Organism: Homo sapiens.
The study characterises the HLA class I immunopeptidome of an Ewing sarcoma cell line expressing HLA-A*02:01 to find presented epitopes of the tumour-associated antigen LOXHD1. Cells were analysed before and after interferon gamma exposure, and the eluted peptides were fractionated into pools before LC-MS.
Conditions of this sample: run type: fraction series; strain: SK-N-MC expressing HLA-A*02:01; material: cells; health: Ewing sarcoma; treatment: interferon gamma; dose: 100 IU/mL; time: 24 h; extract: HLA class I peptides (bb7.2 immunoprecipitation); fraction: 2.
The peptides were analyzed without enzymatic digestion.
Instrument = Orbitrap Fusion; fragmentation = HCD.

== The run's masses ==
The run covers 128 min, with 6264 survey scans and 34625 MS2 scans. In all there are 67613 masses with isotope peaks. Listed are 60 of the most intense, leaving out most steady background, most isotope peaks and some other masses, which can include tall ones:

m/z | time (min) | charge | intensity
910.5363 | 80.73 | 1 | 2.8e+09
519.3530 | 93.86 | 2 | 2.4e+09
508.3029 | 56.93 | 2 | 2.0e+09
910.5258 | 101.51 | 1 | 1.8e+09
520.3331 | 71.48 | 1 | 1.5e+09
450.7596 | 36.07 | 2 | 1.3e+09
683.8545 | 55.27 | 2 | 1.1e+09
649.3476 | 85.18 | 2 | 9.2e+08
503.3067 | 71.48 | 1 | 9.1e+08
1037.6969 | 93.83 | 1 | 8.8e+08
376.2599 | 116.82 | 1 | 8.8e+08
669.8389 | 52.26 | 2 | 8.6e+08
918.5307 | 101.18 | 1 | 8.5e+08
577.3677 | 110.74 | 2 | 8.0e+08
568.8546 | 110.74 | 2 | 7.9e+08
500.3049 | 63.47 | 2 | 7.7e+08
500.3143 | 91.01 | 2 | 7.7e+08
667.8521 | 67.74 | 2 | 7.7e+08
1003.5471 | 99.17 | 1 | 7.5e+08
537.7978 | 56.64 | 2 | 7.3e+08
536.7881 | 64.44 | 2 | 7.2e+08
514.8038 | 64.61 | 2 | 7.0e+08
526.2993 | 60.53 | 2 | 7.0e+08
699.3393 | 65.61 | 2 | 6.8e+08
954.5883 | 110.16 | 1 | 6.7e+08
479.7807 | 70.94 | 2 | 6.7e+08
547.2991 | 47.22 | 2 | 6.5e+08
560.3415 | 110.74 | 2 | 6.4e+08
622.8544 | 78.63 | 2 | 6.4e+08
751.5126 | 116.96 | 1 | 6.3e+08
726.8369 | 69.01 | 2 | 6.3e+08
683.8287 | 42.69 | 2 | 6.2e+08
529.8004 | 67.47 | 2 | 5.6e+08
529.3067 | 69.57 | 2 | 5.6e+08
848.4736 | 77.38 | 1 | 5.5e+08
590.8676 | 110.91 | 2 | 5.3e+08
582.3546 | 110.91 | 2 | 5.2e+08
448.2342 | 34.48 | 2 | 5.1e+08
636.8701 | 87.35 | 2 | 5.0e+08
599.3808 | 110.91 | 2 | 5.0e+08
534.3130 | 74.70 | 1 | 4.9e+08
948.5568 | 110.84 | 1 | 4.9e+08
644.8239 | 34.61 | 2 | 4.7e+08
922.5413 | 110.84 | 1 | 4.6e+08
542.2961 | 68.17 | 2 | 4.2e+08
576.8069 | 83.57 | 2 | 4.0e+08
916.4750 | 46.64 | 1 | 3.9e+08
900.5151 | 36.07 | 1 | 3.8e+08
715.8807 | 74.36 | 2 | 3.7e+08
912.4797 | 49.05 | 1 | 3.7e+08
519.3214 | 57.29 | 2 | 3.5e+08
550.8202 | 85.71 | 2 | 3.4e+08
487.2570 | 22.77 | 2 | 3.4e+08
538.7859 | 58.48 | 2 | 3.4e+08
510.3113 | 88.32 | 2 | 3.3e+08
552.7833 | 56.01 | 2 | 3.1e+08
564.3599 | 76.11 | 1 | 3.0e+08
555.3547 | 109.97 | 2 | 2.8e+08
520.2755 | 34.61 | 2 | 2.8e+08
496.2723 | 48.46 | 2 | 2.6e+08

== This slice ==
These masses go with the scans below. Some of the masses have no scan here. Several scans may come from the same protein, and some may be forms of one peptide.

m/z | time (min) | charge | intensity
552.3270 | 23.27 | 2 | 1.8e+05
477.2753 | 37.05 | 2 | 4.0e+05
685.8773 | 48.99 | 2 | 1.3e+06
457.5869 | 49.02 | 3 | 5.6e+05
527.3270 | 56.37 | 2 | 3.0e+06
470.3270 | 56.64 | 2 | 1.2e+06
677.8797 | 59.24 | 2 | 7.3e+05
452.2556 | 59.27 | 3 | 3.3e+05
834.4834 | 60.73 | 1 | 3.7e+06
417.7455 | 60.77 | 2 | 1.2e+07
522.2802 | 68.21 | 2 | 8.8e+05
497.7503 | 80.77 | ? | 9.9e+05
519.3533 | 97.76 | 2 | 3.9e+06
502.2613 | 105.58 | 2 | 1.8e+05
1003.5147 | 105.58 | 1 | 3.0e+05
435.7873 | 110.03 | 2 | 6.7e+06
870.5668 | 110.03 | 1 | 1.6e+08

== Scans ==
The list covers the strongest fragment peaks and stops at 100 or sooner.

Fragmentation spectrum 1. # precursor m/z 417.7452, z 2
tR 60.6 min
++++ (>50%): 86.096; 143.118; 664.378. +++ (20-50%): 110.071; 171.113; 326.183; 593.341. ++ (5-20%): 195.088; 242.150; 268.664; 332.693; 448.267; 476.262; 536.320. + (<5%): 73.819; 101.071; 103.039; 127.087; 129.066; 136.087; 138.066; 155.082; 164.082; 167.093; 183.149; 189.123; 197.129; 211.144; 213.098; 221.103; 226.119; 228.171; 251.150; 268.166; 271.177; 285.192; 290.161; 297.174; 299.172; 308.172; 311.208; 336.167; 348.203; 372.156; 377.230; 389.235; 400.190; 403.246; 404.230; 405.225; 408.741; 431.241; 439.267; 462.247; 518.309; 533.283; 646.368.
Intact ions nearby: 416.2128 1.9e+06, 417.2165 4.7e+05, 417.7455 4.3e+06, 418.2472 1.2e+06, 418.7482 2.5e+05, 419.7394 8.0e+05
Fragment ions:
  189.123 y2 +GL
  326.183 y3 +H
  439.267 y4 +L
  536.320 y5 +P
  268.664 y5^2+
  593.341 y6 +G
  297.174 y6^2+
  664.378 y7 +A
  332.693 y7^2+
  389.235 y8^2+ +L
  171.113 b2 +GL
  242.150 b3 +A
  299.172 b4 +G
  646.368 b7 +PLH
  308.172 y3-H2O
  143.118 a2
  271.177 a4
  408.741 precursor-H2O^2+
  101.071 int. AG-CO
  127.087 int. GP-CO
  129.066 int. AG
  155.082 int. GP
  167.093 int. HG-CO
  183.149 int. PL-CO
  195.088 int. HG
  211.144 int. PL
  226.119 int. AGP
  251.150 int. LH
  268.166 int. GPL
  348.203 int. PLH
  405.225 int. GPLH
  86.096 immonium L/I
  110.071 immonium H
Proposed sequence: GLAGPLHGL, probability 98%

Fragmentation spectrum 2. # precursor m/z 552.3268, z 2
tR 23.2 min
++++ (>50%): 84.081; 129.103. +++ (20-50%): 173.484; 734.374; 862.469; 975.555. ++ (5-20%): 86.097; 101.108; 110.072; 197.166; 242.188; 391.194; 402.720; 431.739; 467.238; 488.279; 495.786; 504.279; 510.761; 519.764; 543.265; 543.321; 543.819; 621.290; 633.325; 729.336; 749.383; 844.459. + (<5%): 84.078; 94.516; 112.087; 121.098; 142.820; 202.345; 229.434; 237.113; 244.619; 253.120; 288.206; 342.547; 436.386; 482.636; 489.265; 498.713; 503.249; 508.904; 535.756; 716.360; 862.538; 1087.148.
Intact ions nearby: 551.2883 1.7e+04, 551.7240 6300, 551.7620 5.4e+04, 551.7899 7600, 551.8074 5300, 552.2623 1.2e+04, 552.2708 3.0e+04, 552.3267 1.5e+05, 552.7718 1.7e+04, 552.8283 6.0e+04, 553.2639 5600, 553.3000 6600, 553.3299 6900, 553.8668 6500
Fragment ions:
  288.206 y2 +RL
  504.279 y4 +SE
  633.325 y5 +E
  734.374 y6 +T
  862.469 y7 +K
  431.739 y7^2+
  975.555 y8 +L
  488.279 y8^2+
  242.188 b2 +KL
  716.360 y6-H2O
  844.459 y7-H2O
  101.108 a1
  543.321 precursor-H2O^2+
  543.819 precursor-NH3^2+
  84.081 immonium K-NH3
  86.097 immonium L/I
  112.087 immonium R-NH3
Proposed sequence: KLKTESERL, probability 99%

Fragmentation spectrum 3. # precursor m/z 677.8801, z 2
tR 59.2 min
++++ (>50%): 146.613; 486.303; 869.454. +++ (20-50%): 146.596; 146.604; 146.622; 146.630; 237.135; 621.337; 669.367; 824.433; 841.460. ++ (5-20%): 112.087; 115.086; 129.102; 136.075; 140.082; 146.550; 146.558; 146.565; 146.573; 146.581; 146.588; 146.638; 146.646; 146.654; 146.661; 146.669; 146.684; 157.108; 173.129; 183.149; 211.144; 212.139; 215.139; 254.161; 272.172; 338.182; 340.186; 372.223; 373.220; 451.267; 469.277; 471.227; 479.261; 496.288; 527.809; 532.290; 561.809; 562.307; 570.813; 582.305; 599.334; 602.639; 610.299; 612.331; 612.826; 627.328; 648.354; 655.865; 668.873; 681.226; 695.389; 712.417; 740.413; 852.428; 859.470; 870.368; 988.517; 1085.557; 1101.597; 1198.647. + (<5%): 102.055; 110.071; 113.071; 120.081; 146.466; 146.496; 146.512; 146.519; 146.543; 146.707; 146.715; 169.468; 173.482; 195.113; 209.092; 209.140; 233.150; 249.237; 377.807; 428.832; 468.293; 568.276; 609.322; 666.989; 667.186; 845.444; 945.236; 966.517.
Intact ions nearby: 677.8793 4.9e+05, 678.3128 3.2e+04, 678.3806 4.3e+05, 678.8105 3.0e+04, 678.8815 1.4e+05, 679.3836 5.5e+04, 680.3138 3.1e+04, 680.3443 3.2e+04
Fragment ions:
  233.150 y2 +TL
  486.303 y4 +PR
  859.470 y7 +MIE
  988.517 y8 +E
  1101.597 y9 +L
  1198.647 y10 +P
  254.161 b2 +RP
  496.288 b4 +LE
  627.328 b5 +M
  740.413 b6 +I
  869.454 b7 +E
  966.517 b8 +P
  561.809 b9^2+ +R
  612.331 b10^2+ +T
  215.139 y2-H2O
  372.223 y3-NH3
  468.293 y4-H2O
  469.277 y4-NH3
  841.460 y7-H2O
  237.135 b2-NH3
  479.261 b4-NH3
  609.322 b5-H2O
  610.299 b5-NH3
  852.428 b7-NH3
  599.334 a5
  712.417 a6
  668.873 precursor-H2O^2+
  669.367 precursor-NH3^2+
  183.149 int. PL-CO
  211.144 int. PL
  340.186 int. PLE
  471.227 int. PLEM
  102.055 immonium E
  112.087 immonium R-NH3
  562.307 b9^2+ M+1
Proposed sequence: RPLEMIEPRTL, probability 99%

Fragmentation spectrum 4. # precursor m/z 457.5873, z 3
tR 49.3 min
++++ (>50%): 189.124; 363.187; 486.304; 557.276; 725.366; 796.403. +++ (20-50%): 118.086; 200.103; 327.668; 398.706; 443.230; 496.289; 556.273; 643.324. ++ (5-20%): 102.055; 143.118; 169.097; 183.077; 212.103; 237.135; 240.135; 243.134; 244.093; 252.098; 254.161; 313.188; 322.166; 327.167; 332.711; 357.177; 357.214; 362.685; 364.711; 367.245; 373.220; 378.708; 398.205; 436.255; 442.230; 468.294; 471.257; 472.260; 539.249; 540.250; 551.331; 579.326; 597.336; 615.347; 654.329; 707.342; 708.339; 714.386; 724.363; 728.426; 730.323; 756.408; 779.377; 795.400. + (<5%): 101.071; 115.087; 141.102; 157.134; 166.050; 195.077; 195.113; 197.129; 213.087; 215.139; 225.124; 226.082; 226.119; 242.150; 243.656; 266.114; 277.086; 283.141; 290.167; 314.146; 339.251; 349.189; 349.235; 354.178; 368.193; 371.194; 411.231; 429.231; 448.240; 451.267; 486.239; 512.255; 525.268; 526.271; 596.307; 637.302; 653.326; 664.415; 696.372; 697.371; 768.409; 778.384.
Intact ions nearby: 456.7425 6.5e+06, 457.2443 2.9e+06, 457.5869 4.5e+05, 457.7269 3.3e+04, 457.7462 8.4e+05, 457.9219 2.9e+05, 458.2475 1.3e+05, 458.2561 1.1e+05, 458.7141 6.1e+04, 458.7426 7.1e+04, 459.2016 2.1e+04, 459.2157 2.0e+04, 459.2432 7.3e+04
Compared with scan 3, the neutral mass is about 15.99 Da heavier. Shared peaks include scan 3's b2, b4 and y4. Shifted by that mass: that scan's b5 to 643.324, b6 to 756.408.
Fragment ions:
  486.304 y4
  243.656 y4^2+
  615.347 y5 +E
  728.426 y6 +I
  254.161 b2 +RP
  367.245 b3 +L
  496.289 b4 +E
  643.324 b5 +M[+15.9949]
  322.166 b5^2+
  756.408 b6 +I
  378.708 b6^2+
  443.230 b7^2+ +E
  215.139 y2-H2O
  468.294 y4-H2O
  597.336 y5-H2O
  429.231 y7-H2O^2+
  237.135 b2-NH3
  349.235 b3-H2O
  240.135 b4-NH3^2+
  579.326 b5-CH4SO
  339.251 a3
  436.255 precursor-CH4SO^3+
  102.055 immonium E
Proposed sequence: RPLEM[+15.9949]IEPRTL, probability 99%
Probably mixed in: AQLENPAAV/2 at m/z 456.74, with y1 118.086, y2 189.124, b2 200.103, b3 313.188, y4 357.214, b4 442.230, y5 471.257, b5 556.273, b6 653.326, b7 724.363, b8 795.400

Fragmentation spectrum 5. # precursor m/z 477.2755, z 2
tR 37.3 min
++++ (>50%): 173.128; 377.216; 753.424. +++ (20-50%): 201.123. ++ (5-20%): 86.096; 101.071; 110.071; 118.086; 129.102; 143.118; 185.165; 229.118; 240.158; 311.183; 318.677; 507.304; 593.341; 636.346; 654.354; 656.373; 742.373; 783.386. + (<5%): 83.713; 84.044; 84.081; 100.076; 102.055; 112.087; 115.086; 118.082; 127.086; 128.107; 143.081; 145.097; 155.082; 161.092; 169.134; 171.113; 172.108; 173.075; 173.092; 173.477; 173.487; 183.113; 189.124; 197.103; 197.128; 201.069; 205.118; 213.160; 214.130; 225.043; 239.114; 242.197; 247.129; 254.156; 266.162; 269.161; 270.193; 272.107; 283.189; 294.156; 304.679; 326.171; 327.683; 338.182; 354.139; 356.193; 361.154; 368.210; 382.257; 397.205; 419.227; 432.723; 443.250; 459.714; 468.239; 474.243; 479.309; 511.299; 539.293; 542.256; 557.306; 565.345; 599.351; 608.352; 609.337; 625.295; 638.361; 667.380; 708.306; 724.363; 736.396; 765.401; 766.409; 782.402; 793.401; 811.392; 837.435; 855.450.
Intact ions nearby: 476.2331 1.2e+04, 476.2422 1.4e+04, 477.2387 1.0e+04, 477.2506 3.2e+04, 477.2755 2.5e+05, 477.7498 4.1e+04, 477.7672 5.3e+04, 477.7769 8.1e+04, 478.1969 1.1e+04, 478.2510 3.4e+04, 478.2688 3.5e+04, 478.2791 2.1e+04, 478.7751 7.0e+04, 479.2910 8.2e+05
Fragment ions:
  118.086 y1 +V
  247.129 y2 +E
  443.250 y4 +PV
  599.351 y5 +R
  656.373 y6 +G
  753.424 y7 +P
  377.216 y7^2+
  201.123 b2 +TV
  511.299 b5 +PGR
  608.352 b6 +P
  304.679 b6^2+
  100.076 y1-H2O
  229.118 y2-H2O
  638.361 y6-H2O
  736.396 y7-NH3
  368.210 y7-H2O^2+
  183.113 b2-H2O
  173.128 a2
  127.086 int. PG-CO
  155.082 int. PG
  169.134 int. VP-CO
  197.128 int. VP
  214.130 int. GR
  311.183 int. PGR
  326.171 int. PVE
  507.304 int. PGRPV
  636.346 int. PGRPVE
  84.044 immonium E-H2O
  102.055 immonium E
  112.087 immonium R-NH3
Proposed sequence: TVPGRPVEV, probability 99%

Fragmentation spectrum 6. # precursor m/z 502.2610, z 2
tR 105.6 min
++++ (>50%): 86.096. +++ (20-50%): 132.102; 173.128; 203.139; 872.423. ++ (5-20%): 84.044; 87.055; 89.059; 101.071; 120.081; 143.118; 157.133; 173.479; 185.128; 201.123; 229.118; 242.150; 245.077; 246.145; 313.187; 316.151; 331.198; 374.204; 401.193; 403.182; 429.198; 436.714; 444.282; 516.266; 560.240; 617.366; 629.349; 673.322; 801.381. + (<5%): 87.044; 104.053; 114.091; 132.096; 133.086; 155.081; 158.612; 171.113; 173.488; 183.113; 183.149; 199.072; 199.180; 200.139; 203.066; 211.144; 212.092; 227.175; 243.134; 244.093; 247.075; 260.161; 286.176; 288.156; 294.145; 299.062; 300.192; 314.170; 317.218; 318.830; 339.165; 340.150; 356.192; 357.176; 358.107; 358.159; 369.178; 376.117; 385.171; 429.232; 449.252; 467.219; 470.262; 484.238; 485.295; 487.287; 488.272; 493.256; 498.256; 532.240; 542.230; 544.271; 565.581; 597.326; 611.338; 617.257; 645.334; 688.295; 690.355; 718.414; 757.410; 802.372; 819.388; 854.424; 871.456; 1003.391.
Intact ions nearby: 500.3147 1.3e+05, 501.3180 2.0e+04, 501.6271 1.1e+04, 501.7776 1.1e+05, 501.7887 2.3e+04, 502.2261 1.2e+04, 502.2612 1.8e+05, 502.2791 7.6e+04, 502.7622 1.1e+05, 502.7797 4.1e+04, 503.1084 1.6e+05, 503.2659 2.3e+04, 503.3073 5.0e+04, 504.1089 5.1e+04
Fragment ions:
  132.102 y1 +L
  203.139 y2 +A
  331.198 y3 +Q
  444.282 y4 +L
  690.355 y6 +DM
  819.388 y7 +E
  185.128 b2 +AL
  314.170 b3 +E
  429.198 b4 +D
  560.240 b5 +M
  673.322 b6 +L
  801.381 b7 +Q
  872.423 b8 +A
  114.091 y1-H2O
  313.187 y3-H2O
  802.372 y7-NH3
  542.230 b5-H2O
  157.133 a2
  286.176 a3
  532.240 a5
  493.256 precursor-H2O^2+
  242.150 int. LQ
  243.134 int. LE
  245.077 int. ED
  247.075 int. DM
  340.150 int. LED-H2O
  358.107 int. EDM-H2O
  358.159 int. LED
  376.117 int. EDM
  84.044 immonium E-H2O
  86.096 immonium L/I
  101.071 immonium Q
  104.053 immonium M
Proposed sequence: ALEDMLQAL, probability 99%

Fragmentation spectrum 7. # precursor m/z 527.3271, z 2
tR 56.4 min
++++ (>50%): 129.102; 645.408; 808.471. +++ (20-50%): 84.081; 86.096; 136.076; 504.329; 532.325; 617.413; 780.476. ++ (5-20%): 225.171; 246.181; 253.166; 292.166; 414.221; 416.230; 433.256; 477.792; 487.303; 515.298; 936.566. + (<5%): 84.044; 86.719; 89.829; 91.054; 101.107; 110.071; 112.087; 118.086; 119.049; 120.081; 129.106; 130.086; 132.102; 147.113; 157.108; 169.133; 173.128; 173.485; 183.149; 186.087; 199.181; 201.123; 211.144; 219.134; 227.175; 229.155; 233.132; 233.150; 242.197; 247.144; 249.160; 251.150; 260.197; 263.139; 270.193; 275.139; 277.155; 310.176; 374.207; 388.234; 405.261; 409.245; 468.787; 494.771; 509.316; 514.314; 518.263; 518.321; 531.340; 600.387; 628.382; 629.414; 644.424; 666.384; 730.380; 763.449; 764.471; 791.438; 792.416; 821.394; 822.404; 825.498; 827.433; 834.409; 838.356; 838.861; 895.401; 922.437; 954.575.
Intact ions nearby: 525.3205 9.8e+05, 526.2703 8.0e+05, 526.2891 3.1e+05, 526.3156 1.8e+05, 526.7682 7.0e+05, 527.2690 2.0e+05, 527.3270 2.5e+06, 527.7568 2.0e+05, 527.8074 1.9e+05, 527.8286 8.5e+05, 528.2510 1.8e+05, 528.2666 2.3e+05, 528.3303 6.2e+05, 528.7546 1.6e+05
Fragment ions:
  118.086 y1 +V
  246.181 y2 +K
  409.245 y3 +Y
  270.193 b2 +RL
  433.256 b3 +Y
  532.325 b4 +V
  645.408 b5 +I
  808.471 b6 +Y
  936.566 b7 +K
  468.787 b7^2+
  229.155 y2-NH3
  253.166 b2-NH3
  416.230 b3-NH3
  514.314 b4-H2O
  515.298 b4-NH3
  628.382 b5-NH3
  791.438 b6-NH3
  242.197 a2
  405.261 a3
  504.329 a4
  617.413 a5
  780.476 a6
  518.321 precursor-H2O^2+
  249.160 int. LY-CO
  263.139 int. YV
  277.155 int. LY
  292.166 int. YK
  84.081 immonium K-NH3
  86.096 immonium L/I
  101.107 immonium K
  112.087 immonium R-NH3
  136.076 immonium Y
Proposed sequence: RLYVIYKV, probability 99%

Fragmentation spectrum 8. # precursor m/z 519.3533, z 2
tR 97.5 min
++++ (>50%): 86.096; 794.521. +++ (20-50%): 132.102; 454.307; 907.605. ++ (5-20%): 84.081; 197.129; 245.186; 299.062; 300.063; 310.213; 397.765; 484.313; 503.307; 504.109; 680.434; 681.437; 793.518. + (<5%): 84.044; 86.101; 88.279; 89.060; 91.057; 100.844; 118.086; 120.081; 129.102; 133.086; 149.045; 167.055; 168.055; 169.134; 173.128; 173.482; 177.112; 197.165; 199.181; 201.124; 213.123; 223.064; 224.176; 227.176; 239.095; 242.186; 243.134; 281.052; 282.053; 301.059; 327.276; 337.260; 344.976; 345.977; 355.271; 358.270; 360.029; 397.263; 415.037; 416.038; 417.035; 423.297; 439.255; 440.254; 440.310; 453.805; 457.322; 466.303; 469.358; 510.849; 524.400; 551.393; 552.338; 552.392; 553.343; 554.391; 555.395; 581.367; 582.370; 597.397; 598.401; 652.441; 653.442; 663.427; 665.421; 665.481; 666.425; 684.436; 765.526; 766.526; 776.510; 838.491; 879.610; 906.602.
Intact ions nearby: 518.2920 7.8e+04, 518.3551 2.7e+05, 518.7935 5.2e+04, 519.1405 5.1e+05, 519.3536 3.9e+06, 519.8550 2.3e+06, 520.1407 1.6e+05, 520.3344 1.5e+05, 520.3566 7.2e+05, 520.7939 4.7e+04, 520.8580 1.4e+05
Fragment ions:
  132.102 y1 +L
  245.186 y2 +L
  358.270 y3 +L
  554.391 y5 +PV
  242.186 b2 +KL
  355.271 b3 +L
  484.313 b4 +E
  581.367 b5 +P
  680.434 b6 +V
  793.518 b7 +L
  397.263 b7^2+
  906.602 b8 +L
  453.805 b8^2+
  227.176 y2-H2O
  665.421 y6-H2O
  224.176 b2-H2O
  337.260 b3-H2O
  466.303 b4-H2O
  327.276 a3
  652.441 a6
  765.526 a7
  310.213 int. PVL
  423.297 int. PVLL
  439.255 int. LEPV
  84.044 immonium E-H2O
  84.081 immonium K-NH3
  86.096 immonium L/I
Proposed sequence: KLLEPVLLL, probability 99%

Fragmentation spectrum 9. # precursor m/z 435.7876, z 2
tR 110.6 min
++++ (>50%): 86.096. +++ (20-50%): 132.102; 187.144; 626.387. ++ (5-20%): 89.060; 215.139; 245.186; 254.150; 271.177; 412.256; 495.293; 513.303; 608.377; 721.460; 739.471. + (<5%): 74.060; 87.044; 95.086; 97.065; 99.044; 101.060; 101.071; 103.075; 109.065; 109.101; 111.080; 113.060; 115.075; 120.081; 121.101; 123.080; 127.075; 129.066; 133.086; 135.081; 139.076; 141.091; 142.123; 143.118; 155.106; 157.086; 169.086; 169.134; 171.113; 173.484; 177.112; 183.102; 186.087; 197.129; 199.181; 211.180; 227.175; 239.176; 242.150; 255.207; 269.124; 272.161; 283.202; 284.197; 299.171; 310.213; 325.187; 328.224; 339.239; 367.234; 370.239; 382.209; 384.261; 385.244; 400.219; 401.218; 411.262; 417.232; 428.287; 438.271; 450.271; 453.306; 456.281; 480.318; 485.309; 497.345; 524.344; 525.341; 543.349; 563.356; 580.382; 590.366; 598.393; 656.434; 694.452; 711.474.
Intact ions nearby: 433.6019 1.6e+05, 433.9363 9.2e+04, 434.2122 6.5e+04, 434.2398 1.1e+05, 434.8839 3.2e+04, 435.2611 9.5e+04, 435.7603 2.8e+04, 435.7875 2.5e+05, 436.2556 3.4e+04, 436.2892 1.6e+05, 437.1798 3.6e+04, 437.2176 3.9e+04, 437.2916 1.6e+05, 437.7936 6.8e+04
Fragment ions:
  132.102 y1 +L
  245.186 y2 +L
  543.349 y6
  656.434 y7 +L
  215.139 b2 +TL
  328.224 b3 +L
  385.244 b4 +G
  456.281 b5 +A
  513.303 b6 +G
  626.387 b7 +L
  739.471 b8 +L
  227.175 y2-H2O
  197.129 b2-H2O
  310.213 b3-H2O
  367.234 b4-H2O
  438.271 b5-H2O
  495.293 b6-H2O
  608.377 b7-H2O
  721.460 b8-H2O
  74.060 a1
  187.144 a2
  428.287 a5
  485.309 a6
  598.393 a7
  711.474 a8
  101.071 int. GA-CO
  129.066 int. GA
  143.118 int. LG-CO
  171.113 int. LG
  186.087 int. GAG
  242.150 int. LGA
  284.197 int. LLG
  299.171 int. LGAG
  86.096 immonium L/I
Proposed sequence: TLLGAGLLL, probability 95%

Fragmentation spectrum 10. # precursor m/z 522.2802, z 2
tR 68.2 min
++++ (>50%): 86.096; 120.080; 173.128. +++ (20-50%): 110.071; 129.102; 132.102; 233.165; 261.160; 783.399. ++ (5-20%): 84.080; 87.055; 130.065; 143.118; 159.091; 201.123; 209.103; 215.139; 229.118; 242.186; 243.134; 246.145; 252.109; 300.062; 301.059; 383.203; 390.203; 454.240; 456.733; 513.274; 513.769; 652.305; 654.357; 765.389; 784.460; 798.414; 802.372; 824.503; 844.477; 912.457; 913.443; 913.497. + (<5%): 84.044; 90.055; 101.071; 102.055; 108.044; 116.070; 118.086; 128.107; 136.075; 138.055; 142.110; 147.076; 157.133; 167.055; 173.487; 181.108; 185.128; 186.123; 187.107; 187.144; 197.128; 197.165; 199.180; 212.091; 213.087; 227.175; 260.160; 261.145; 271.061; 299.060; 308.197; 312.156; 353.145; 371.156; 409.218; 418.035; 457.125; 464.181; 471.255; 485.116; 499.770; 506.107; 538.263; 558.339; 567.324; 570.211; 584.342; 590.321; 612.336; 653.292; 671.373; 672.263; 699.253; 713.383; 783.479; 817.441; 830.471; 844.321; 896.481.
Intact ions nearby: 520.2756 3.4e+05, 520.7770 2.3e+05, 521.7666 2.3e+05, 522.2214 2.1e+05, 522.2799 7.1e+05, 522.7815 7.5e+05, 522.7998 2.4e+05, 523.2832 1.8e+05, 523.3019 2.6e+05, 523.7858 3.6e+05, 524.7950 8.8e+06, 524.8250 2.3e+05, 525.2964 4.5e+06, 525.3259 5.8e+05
Fragment ions:
  132.102 y1 +I
  246.145 y2 +N
  383.203 y3 +H
  454.240 y4 +A
  567.324 y5 +I
  654.357 y6 +S
  783.399 y7 +E
  896.481 y8 +L
  261.160 b2 +FL
  390.203 b3 +E
  590.321 b5 +SI
  798.414 b7 +AH
  912.457 b8 +N
  456.733 b8^2+
  229.118 y2-NH3
  765.389 y7-H2O
  233.165 a2
  513.274 precursor-H2O^2+
  513.769 precursor-NH3^2+
  157.133 int. IA-CO
  181.108 int. AH-CO
  185.128 int. IA
  209.103 int. AH
  215.139 int. LE-CO
  243.134 int. LE
  252.109 int. HN
  409.218 int. SIAH
  84.044 immonium E-H2O
  86.096 immonium L/I
  87.055 immonium N
  102.055 immonium E
  110.071 immonium H
  120.080 immonium F
Proposed sequence: FLESIAHNI, probability 99%
Probably mixed in: SINDKIIEL/2 at m/z 522.80, with b2 201.123, y2 261.145, b6 671.373, b7 784.460, y7 844.477, b8 913.497

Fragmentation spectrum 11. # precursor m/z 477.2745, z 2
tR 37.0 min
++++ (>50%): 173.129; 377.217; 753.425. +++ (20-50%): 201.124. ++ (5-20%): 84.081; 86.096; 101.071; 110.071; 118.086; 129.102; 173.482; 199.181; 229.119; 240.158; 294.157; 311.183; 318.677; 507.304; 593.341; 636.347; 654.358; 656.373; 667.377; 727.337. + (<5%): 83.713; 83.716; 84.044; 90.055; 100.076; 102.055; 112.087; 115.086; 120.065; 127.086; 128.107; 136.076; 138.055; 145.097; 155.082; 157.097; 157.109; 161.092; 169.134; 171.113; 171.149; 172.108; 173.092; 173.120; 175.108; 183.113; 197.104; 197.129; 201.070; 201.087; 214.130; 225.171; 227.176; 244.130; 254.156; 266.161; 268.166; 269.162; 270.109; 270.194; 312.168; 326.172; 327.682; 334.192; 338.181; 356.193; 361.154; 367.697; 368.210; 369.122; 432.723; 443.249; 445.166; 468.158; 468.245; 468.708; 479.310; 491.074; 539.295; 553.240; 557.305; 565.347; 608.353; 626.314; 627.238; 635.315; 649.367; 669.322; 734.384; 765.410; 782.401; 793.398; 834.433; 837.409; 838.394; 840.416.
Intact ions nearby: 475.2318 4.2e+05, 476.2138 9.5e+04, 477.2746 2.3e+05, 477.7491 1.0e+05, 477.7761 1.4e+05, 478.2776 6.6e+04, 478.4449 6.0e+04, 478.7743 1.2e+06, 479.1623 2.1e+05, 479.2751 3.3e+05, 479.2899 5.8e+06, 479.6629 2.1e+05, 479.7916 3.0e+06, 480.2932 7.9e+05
The same precursor as scan 5 and at about the same time. Recurring here: that scan's b2, b6, y1, y4, y6, y7 and y7^2+.
Fragment ions:
  118.086 y1 +V
  443.249 y4 +PVE
  656.373 y6 +GR
  753.425 y7 +P
  377.217 y7^2+
  201.124 b2 +TV
  608.353 b6
  100.076 y1-H2O
  229.119 y2-H2O
  368.210 y7-H2O^2+
  183.113 b2-H2O
  173.129 a2
  127.086 int. PG-CO
  155.082 int. PG
  169.134 int. VP-CO
  197.129 int. VP
  214.130 int. GR
  311.183 int. PGR
  326.172 int. PVE
  507.304 int. PGRPV
  636.347 int. PGRPVE
  84.044 immonium E-H2O
  102.055 immonium E
  112.087 immonium R-NH3
Proposed sequence: TVPGRPVEV, probability 99%

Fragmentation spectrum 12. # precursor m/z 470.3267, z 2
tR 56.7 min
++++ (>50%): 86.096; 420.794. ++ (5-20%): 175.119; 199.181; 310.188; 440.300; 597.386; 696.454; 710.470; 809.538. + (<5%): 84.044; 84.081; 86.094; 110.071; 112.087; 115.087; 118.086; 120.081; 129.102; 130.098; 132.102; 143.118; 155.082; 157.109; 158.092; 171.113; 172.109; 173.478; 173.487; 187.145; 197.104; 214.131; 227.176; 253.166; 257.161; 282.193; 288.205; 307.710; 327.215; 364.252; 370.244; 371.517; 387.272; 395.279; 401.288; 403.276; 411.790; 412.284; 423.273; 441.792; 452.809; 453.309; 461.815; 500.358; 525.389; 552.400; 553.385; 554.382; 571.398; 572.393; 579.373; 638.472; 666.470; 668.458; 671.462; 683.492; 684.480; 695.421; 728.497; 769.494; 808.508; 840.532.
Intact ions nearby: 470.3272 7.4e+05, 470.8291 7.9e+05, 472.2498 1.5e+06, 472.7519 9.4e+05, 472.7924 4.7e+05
Fragment ions: no assignments
Proposed sequence: not identified

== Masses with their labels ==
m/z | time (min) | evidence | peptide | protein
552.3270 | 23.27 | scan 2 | KLKTESERL | USE1
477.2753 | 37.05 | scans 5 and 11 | TVPGRPVEV | DMXL1
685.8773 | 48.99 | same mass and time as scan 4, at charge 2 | RPLEM[+15.9949]IEPRTL | RPS16
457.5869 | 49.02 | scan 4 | RPLEM[+15.9949]IEPRTL | RPS16
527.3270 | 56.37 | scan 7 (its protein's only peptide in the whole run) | RLYVIYKV | SNRPA1 (rests on one peptide)
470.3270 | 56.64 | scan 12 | no label | -
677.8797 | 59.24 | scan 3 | RPLEMIEPRTL | RPS16
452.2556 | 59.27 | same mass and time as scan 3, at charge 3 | RPLEMIEPRTL | RPS16
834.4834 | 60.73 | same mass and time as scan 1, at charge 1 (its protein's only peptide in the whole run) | GLAGPLHGL | CS (rests on one peptide)
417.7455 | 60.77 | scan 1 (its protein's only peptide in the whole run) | GLAGPLHGL | CS (rests on one peptide)
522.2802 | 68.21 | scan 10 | FLESIAHNI | DMXL1
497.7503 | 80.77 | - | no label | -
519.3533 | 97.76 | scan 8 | KLLEPVLLL | RPS16
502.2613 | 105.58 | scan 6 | ALEDMLQAL | USE1
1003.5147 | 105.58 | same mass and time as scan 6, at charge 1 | ALEDMLQAL | USE1
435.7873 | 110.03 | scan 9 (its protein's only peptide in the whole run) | TLLGAGLLL | LY6E (rests on one peptide)
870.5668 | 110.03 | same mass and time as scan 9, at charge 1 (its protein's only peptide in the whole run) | TLLGAGLLL | LY6E (rests on one peptide)

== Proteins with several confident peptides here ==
- Scans 2 and 6: 2 peptides of Vesicle transport protein USE1 (USE1, Q9NZ43). These scans cover residues 38-46 and 214-222 of its 259 residues.
- Scans 3, 4 and 8: 2 peptides of Small ribosomal subunit protein uS9 (RPS16, P62249). These scans cover residues 37-47 and 50-58 of its 146 residues.
- Scans 5, 10 and 11: 2 peptides of DmX-like protein 1 (DMXL1, Q9Y485). These scans cover residues 108-116 and 1041-1049 of its 3027 residues.